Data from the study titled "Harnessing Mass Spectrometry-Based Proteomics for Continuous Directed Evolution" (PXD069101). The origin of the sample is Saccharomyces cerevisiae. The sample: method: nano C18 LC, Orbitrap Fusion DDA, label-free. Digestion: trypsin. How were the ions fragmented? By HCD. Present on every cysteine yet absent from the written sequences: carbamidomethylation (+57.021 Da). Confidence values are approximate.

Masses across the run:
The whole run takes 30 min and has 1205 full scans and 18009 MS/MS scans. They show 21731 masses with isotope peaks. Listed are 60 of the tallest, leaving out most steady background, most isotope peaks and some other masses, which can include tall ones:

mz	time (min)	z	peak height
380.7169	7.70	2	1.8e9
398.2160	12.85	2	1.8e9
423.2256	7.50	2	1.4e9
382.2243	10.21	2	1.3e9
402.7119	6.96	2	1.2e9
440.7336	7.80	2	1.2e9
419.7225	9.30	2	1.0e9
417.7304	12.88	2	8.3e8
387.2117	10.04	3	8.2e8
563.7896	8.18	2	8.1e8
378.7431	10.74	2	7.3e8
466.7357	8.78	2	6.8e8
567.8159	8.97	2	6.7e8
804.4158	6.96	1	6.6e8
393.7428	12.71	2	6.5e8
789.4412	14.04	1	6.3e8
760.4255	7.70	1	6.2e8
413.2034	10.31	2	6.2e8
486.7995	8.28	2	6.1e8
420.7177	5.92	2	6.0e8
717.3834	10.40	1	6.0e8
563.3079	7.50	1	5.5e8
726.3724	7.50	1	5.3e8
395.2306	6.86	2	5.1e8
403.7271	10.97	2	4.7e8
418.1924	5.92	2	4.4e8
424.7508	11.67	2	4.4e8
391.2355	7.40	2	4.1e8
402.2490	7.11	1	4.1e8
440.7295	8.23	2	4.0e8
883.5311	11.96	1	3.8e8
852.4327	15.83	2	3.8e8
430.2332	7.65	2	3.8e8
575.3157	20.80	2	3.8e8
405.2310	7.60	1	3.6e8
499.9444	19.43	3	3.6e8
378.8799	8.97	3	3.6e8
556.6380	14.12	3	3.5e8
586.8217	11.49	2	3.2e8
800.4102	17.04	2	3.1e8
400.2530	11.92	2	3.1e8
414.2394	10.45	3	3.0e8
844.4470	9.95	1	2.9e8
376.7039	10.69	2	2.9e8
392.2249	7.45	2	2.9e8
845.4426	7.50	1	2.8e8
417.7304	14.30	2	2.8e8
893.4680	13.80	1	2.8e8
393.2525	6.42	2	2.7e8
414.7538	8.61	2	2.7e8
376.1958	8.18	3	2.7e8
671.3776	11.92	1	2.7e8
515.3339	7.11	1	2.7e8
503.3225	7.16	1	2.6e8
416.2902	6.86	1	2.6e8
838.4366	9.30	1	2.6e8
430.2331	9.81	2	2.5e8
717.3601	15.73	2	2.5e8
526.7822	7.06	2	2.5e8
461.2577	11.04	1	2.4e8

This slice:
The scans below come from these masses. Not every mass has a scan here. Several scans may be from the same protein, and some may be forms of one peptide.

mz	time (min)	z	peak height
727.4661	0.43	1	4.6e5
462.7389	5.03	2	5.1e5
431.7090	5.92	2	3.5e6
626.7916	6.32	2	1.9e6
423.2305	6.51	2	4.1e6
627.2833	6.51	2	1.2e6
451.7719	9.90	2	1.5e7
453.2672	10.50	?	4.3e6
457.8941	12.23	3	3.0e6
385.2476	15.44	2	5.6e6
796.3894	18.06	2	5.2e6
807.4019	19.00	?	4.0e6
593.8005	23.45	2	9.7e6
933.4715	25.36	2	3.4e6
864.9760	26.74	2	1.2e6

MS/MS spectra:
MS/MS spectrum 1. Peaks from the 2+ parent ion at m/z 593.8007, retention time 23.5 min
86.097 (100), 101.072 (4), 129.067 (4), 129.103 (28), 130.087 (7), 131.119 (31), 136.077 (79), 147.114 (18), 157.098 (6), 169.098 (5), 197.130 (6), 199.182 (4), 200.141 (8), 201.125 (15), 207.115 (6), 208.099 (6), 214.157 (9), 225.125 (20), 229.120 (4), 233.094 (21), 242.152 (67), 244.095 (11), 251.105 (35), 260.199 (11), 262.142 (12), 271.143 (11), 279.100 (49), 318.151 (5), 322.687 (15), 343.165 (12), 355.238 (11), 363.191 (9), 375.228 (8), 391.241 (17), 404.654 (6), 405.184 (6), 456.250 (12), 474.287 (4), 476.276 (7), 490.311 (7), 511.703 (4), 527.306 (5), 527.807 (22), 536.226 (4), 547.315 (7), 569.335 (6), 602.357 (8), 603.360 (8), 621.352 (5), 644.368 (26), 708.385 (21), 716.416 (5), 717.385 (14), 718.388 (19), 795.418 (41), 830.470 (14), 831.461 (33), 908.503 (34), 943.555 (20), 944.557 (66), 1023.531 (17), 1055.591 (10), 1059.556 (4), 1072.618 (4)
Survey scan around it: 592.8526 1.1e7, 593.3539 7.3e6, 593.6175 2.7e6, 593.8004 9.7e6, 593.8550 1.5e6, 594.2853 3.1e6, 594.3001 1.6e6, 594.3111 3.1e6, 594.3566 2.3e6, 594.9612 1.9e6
Annotated peaks:
m/z 147.11: y1 +K
m/z 260.20: y2 +L
m/z 391.24: y3 +M
m/z 490.31: y4 +V
m/z 621.35: y5 +M
m/z 708.39: y6 +S
m/z 795.42: y7 +S
m/z 908.50: y8 +L
m/z 1023.53: y9 +D
m/z 279.10: b2 +YD
m/z 129.10: y1-H2O
m/z 130.09: y1-NH3
m/z 251.11: a2
m/z 201.13: internal-LS
m/z 229.12: internal-DL
m/z 318.15: internal-SMV
m/z 405.18: internal-SSMV
m/z 86.10: L/I immonium
m/z 136.08: Y immonium
Call: YDLSSMVMLK, probability 99%
Probably mixed in: IQLIDNLLDK/2 at m/z 592.85, with b2 242.15, y2 262.14, b3 355.24, y3 375.23, y5 602.36, y6 717.39, y7 830.47, y8 943.56

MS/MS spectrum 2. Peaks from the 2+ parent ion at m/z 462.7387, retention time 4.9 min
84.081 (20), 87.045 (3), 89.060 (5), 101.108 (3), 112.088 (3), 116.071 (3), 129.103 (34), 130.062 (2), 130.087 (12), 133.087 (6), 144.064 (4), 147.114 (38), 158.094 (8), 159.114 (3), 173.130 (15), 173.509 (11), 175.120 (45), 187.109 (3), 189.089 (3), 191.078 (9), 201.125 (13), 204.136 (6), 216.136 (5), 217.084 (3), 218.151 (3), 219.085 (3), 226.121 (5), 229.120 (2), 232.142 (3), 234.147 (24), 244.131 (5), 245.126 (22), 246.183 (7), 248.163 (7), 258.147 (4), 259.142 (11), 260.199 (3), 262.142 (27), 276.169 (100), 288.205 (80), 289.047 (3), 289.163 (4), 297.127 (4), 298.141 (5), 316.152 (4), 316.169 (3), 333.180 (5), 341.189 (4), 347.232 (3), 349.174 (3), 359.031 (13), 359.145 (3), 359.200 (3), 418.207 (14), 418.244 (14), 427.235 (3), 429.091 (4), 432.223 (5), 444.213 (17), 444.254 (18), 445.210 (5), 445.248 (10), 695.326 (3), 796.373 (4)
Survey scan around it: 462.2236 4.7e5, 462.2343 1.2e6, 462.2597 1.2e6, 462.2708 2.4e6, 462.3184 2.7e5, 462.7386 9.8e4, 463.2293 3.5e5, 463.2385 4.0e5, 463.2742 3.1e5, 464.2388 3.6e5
Annotated peaks:
m/z 147.11: y1 +K
m/z 204.14: y2 +G
m/z 695.33: y7
m/z 796.37: y8 +T
m/z 129.10: y1-H2O
m/z 130.09: y1-NH3
m/z 187.11: y2-NH3
m/z 244.13: b5-H2O++
m/z 101.11: a1
m/z 84.08: K-NH3 immonium
Call: KTSTSTDGK, probability 90%

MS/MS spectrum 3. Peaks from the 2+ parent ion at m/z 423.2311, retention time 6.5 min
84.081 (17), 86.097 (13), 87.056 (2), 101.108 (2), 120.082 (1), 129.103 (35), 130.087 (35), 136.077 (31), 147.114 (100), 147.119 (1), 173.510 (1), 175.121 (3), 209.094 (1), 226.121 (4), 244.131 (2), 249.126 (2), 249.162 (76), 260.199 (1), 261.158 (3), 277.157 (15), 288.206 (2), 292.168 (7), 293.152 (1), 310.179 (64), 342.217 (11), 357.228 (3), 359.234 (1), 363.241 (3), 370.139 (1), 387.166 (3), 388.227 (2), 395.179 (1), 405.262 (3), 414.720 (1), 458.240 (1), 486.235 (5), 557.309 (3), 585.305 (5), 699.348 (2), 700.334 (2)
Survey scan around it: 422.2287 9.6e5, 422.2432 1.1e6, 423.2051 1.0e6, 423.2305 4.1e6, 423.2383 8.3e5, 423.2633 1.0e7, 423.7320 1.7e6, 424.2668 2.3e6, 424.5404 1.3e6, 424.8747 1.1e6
Annotated peaks:
m/z 147.11: y1 +K
m/z 261.16: y2 +N
m/z 387.17: b3 +DRD
m/z 486.24: b4 +V
m/z 585.31: b5 +V
m/z 293.15: b5++
m/z 699.35: b6 +N
m/z 129.10: y1-H2O
m/z 130.09: y1-NH3
m/z 244.13: y2-NH3
m/z 342.22: y3-H2O
m/z 370.14: b3-NH3
m/z 458.24: a4
m/z 557.31: a5
m/z 414.72: p-NH3++
m/z 84.08: K-NH3 immonium
m/z 87.06: N immonium
m/z 101.11: K immonium
Call: DRDVVNK, probability 98%

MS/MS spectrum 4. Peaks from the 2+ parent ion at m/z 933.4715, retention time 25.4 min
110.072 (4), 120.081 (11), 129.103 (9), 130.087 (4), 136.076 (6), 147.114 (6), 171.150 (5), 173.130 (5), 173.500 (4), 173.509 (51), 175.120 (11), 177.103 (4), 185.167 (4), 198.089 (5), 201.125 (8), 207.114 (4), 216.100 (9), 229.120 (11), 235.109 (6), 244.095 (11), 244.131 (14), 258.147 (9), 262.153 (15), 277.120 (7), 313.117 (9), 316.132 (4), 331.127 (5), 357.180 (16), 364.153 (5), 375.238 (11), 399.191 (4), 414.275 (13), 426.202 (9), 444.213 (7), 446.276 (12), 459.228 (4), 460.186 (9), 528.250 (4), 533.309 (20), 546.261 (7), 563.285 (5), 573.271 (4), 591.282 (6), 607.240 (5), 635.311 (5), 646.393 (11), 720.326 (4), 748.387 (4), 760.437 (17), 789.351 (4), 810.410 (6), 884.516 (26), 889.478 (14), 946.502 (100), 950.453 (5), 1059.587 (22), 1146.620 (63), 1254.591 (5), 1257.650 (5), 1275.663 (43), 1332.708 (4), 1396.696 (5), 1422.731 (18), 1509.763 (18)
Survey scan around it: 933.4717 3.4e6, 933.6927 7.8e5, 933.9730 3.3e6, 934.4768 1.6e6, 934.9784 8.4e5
Annotated peaks:
m/z 175.12: y1 +R
m/z 262.15: y2 +S
m/z 375.24: y3 +L
m/z 446.28: y4 +A
m/z 533.31: y5 +S
m/z 646.39: y6 +L
m/z 760.44: y7 +N
m/z 889.48: y8 +E
m/z 946.50: y9 +G
m/z 1059.59: y10 +L
m/z 1146.62: y11 +S
m/z 1275.66: y12 +E
m/z 1422.73: y13 +F
m/z 1509.76: y14 +S
m/z 229.12: b2 +ID
m/z 357.18: b3 +Q
m/z 444.21: b4 +S
m/z 591.28: b5 +F
m/z 720.33: b6 +E
m/z 1257.65: y12-H2O
m/z 810.41: y15-H2O++
m/z 426.20: b4-H2O
m/z 573.27: b5-H2O
m/z 789.35: b7-H2O
m/z 201.13: a2
m/z 563.29: a5
m/z 198.09: internal-QS-H2O
m/z 207.11: internal-SF-CO
m/z 216.10: internal-QS
m/z 235.11: internal-SF
m/z 244.10: internal-DQ
m/z 258.15: internal-SLG
m/z 277.12: internal-FE
m/z 313.12: internal-DQS-H2O
m/z 331.13: internal-DQS
m/z 364.15: internal-SFE
m/z 120.08: F immonium
Call: IDQSFESLGENLSALSR, probability 99%

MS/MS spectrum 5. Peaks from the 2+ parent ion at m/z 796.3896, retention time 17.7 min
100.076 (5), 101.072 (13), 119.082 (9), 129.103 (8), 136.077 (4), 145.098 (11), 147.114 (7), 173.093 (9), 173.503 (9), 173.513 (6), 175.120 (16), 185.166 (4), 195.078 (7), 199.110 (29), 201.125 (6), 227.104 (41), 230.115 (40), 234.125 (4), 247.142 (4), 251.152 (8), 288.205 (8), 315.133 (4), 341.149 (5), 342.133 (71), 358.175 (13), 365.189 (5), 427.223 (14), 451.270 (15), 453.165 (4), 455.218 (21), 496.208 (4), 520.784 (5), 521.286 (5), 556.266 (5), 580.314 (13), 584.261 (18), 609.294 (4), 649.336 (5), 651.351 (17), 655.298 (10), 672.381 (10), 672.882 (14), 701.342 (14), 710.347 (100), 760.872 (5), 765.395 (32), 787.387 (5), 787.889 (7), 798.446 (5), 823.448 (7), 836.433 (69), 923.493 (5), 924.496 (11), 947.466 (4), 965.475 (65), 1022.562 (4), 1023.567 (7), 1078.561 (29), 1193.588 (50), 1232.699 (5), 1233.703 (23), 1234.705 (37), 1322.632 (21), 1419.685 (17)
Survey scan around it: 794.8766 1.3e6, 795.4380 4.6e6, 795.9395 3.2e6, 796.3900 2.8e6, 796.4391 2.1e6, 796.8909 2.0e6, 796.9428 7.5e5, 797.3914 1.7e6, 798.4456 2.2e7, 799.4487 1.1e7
Annotated peaks:
m/z 175.12: y1 +R
m/z 288.21: y2 +I
m/z 451.27: y3 +Y
m/z 580.31: y4 +E
m/z 651.35: y5 +A
m/z 765.40: y6 +N
m/z 836.43: y7 +A
m/z 965.48: y8 +E
m/z 1078.56: y9 +L
m/z 1193.59: y10 +D
m/z 1322.63: y11 +E
m/z 1419.69: y12 +P
m/z 710.35: y12++
m/z 760.87: y13++ +T
m/z 173.09: b2 +AT
m/z 947.47: y8-H2O
m/z 701.34: y12-H2O++
m/z 496.21: b5-H2O
m/z 609.29: b6-H2O
m/z 145.10: a2
m/z 787.39: p-H2O++
m/z 199.11: internal-TP
m/z 227.10: internal-PE
m/z 315.13: internal-EAN
m/z 342.13: internal-PED
m/z 455.22: internal-PEDL
m/z 584.26: internal-PEDLE
m/z 655.30: internal-PEDLEA
m/z 136.08: Y immonium
m/z 787.89: p-H2O++ iso1
Call: ATPEDLEANAEYIR, probability 99%

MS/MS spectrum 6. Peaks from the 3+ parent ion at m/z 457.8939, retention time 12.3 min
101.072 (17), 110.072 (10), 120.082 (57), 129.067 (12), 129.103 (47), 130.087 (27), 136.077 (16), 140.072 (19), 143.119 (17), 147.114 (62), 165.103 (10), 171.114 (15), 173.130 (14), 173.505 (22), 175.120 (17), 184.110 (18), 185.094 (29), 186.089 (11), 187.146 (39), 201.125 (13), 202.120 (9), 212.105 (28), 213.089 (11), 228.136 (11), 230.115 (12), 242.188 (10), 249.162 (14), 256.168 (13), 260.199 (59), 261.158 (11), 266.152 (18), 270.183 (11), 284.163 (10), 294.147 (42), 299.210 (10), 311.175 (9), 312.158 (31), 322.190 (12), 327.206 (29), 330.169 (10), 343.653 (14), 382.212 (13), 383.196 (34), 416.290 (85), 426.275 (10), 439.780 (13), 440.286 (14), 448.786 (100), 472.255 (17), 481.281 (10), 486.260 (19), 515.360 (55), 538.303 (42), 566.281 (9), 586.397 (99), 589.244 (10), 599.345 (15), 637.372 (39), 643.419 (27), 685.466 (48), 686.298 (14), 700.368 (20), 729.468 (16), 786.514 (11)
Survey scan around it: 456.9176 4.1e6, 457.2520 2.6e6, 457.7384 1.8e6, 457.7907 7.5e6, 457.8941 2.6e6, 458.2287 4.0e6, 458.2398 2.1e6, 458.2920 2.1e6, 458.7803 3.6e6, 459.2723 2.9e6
Annotated peaks:
m/z 589.24: y5
m/z 686.30: y6 +P
m/z 343.65: y6++
m/z 242.19: b2 +KL
m/z 486.26: b4 +ED
m/z 599.35: b5 +L
m/z 110.07: H immonium
Call: KLEDLSPSTHNM, probability 85%

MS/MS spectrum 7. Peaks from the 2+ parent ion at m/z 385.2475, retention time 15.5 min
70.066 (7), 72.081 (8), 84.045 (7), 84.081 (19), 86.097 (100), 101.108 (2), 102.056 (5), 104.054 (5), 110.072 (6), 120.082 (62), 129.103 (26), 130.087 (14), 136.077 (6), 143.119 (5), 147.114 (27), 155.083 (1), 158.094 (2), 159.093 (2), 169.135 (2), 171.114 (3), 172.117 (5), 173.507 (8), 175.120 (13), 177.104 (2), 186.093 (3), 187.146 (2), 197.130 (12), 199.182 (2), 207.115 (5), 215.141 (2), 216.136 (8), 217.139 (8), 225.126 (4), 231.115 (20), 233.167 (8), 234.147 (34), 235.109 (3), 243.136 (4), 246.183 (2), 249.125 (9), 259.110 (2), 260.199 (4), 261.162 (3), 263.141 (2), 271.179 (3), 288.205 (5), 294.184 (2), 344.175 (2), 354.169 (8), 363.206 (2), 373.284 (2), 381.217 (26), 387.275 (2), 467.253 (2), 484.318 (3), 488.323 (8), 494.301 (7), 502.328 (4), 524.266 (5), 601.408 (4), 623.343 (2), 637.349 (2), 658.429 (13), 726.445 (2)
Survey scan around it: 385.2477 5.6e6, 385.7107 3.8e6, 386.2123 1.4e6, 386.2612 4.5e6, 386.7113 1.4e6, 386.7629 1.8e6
Annotated peaks:
m/z 147.11: y1 +K
m/z 260.20: y2 +L
m/z 373.28: y3 +L
m/z 502.33: y4 +E
m/z 197.13: b2 +PV
m/z 129.10: y1-H2O
m/z 130.09: y1-NH3
m/z 484.32: y4-H2O
m/z 169.14: a2
m/z 70.07: P immonium
m/z 72.08: V immonium
m/z 84.05: E-H2O immonium
m/z 84.08: K-NH3 immonium
m/z 86.10: L/I immonium
m/z 101.11: K immonium
m/z 102.06: E immonium
Call: PVAELLK, probability 70%

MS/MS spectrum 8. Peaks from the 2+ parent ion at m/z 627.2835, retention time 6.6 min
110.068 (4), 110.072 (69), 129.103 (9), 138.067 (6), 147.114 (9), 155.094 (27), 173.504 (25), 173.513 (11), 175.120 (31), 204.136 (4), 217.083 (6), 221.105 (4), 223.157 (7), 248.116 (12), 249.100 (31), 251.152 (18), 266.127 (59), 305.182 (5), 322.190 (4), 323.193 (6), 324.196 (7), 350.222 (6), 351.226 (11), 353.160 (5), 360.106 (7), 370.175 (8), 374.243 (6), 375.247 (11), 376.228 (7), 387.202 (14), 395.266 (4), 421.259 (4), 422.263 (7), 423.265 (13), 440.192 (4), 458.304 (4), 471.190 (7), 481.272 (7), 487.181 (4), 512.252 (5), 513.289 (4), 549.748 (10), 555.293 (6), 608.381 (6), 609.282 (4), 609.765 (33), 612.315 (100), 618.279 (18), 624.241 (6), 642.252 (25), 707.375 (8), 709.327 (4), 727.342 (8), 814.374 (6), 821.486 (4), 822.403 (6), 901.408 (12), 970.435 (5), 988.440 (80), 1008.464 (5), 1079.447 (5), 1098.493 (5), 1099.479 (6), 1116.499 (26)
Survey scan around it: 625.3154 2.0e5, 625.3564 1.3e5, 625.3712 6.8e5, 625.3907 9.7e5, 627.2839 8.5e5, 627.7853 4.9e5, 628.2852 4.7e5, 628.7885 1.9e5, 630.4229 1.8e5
Annotated peaks:
m/z 175.12: y1 +R
m/z 387.20: y3 +PD
m/z 555.29: y5 +PA
m/z 612.32: y6 +G
m/z 727.34: y7 +N(deam)
m/z 814.37: y8 +S
m/z 901.41: y9 +S
m/z 988.44: y10 +S
m/z 1116.50: y11 +Q
m/z 266.13: b2 +HQ
m/z 353.16: b3 +S
m/z 440.19: b4 +S
m/z 642.25: b6 +SN(deam)
m/z 1079.45: b11
m/z 370.18: y3-NH3
m/z 709.33: y7-H2O
m/z 970.44: y10-H2O
m/z 1098.49: y11-H2O
m/z 1099.48: y11-NH3
m/z 549.75: y11-H2O++
m/z 248.12: b2-H2O
m/z 249.10: b2-NH3
m/z 624.24: b6-H2O
m/z 618.28: p-H2O++
m/z 110.07: H immonium
Call: HQSSSN(deam)GPAPDR, probability 99%

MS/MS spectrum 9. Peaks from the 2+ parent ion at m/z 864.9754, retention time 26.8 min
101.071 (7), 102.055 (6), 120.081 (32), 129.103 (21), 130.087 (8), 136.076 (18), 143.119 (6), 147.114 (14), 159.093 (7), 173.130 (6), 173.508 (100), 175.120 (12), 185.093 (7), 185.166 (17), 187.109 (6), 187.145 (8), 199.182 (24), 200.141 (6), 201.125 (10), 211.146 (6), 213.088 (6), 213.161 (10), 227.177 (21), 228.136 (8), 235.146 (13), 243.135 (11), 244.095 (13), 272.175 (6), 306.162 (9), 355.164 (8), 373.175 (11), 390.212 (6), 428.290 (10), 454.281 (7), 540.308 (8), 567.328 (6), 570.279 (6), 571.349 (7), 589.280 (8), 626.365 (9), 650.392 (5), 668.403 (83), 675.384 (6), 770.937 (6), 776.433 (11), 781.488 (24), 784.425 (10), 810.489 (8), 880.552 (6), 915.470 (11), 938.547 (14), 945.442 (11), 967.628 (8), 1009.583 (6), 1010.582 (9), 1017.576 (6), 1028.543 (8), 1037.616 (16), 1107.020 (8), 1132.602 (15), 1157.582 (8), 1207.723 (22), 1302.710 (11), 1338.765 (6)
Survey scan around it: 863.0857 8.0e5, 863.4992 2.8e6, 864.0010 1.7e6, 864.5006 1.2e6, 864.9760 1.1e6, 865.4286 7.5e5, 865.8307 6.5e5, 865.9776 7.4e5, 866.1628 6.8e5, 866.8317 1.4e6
Annotated peaks:
m/z 147.11: y1 +K
m/z 454.28: y4 +HLG
m/z 626.37: y6 +TA
m/z 810.49: y8 +AL
m/z 938.55: y9 +Q
m/z 1037.62: y10 +V
m/z 1207.72: y12 +GL
m/z 1338.77: y13 +M
m/z 770.94: y15++ +TT
m/z 129.10: y1-H2O
m/z 130.09: y1-NH3
m/z 187.11: y2-NH3
m/z 373.18: b4-H2O
m/z 101.07: Q immonium
Call: STTTMGLVQALTAHLGK, probability 99%

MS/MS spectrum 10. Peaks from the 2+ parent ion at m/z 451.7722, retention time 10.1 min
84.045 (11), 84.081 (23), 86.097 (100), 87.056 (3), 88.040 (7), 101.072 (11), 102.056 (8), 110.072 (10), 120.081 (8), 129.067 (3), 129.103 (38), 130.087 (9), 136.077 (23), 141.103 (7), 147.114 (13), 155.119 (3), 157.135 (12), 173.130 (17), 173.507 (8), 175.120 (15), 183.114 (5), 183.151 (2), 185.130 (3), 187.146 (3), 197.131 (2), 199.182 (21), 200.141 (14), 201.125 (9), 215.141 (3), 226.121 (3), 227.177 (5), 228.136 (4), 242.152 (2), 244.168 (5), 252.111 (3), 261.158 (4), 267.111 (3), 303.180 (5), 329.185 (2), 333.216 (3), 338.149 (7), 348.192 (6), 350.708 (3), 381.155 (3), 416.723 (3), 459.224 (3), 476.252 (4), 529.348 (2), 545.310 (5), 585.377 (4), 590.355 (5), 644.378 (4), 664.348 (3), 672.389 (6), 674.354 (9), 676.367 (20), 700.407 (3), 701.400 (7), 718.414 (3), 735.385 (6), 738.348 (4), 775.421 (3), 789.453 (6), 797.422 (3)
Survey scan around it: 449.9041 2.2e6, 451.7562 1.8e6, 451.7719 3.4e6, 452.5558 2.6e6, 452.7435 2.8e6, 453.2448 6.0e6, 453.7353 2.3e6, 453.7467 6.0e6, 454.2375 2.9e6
Annotated peaks:
m/z 147.11: y1 +K
m/z 261.16: y2 +N
m/z 348.19: y3 +S
m/z 476.25: y4 +Q
m/z 676.37: y6 +SI
m/z 789.45: y7 +L
m/z 227.18: b2 +IL
m/z 129.10: y1-H2O
m/z 130.09: y1-NH3
m/z 459.22: y4-NH3
m/z 199.18: a2
m/z 329.19: internal-SIQ
m/z 84.05: Q-NH3 immonium
m/z 84.08: K-NH3 immonium
m/z 86.10: L/I immonium
m/z 87.06: N immonium
m/z 101.07: Q immonium
Call: ILSIQSNK, probability 99%

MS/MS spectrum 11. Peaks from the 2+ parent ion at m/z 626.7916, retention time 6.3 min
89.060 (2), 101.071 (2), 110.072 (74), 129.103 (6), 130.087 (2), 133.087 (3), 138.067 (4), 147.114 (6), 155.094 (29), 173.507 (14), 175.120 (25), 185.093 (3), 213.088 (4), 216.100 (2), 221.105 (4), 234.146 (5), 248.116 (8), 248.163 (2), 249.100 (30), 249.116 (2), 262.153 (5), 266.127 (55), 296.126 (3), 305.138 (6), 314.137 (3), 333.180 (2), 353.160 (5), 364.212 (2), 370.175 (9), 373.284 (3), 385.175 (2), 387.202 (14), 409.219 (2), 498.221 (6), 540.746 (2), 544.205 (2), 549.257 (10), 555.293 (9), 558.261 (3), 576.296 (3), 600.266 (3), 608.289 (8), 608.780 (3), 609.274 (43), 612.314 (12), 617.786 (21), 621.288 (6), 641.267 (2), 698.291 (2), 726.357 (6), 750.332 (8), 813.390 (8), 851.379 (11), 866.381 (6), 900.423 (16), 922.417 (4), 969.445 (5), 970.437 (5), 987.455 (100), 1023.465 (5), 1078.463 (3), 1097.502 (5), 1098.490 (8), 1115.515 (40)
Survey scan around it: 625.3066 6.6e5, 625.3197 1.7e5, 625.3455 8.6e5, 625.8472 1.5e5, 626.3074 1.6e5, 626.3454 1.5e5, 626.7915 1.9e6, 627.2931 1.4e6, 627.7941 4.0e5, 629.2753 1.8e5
Compared with scan 8, this peptide measures about 0.98 Da lighter. Recurring here: scan 8's b2, b3, y1, y3, y5 and y6. Shifted by that mass: scan 8's b6 to 641.27, b11 to 1078.46, y7 to 726.36, y8 to 813.39, y9 to 900.42.
Annotated peaks:
m/z 175.12: y1 +R
m/z 387.20: y3 +PD
m/z 555.29: y5 +PA
m/z 612.31: y6 +G
m/z 726.36: y7 +N
m/z 813.39: y8 +S
m/z 900.42: y9 +S
m/z 987.46: y10 +S
m/z 1115.52: y11 +Q
m/z 558.26: y11++
m/z 266.13: b2 +HQ
m/z 353.16: b3 +S
m/z 641.27: b6 +SSN
m/z 698.29: b7 +G
m/z 866.38: b9 +PA
m/z 1078.46: b11 +PD
m/z 370.18: y3-NH3
m/z 969.45: y10-H2O
m/z 970.44: y10-NH3
m/z 1097.50: y11-H2O
m/z 1098.49: y11-NH3
m/z 549.26: y11-H2O++
m/z 248.12: b2-H2O
m/z 249.10: b2-NH3
m/z 617.79: p-H2O++
m/z 185.09: internal-PD-CO
m/z 213.09: internal-PD
m/z 216.10: internal-QS
m/z 101.07: Q immonium
m/z 110.07: H immonium
Call: HQSSSNGPAPDR, probability 99%

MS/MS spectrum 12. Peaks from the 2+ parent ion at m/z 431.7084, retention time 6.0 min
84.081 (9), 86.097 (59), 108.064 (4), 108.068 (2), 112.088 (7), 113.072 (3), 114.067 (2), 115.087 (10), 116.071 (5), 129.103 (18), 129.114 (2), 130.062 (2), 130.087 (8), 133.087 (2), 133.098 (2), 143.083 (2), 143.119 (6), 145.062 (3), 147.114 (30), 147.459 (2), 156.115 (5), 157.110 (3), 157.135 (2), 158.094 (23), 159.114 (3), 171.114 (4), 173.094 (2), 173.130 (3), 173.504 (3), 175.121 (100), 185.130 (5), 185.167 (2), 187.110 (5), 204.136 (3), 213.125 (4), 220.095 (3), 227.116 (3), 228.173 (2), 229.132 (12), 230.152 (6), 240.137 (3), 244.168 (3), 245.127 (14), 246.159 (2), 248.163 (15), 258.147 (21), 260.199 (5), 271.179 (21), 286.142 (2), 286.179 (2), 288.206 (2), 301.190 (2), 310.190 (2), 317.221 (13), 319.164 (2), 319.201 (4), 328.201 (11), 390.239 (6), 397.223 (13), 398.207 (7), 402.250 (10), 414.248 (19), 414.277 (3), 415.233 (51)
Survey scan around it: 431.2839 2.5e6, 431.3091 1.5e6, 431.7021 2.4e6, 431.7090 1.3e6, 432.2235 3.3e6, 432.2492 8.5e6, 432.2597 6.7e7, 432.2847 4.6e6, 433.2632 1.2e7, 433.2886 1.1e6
Annotated peaks: none made
Call: none found

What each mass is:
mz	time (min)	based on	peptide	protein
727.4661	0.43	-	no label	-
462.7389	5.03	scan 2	KTSTSTDGK	HTB1
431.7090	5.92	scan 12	no label	-
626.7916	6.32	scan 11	HQSSSNGPAPDR	ACC1
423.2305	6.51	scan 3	DRDVVNK	APE2
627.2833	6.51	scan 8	HQSSSN(deam)GPAPDR	ACC1
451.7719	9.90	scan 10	ILSIQSNK	SDS22
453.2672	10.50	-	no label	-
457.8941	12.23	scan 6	KLEDLSPSTHNM	HYP2
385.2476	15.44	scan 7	PVAELLK (uncertain)	ADE3, if the peptide is right
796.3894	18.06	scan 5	ATPEDLEANAEYIR	ACC1
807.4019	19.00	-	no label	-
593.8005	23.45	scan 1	YDLSSMVMLK	BNA6
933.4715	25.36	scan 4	IDQSFESLGENLSALSR	SDS22
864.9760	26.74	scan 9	STTTMGLVQALTAHLGK	ADE3

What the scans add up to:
- Scans 4 and 10: 2 peptides of Protein phosphatase 1 regulatory subunit SDS22 (SDS22, P36047). These scans cover residues 207-214 and 281-297 of its 338 residues.
- Scans 5, 8 and 11: 2 peptides of Acetyl-CoA carboxylase (ACC1, Q00955). These scans cover residues 98-111 and 1200-1211 of its 2233 residues.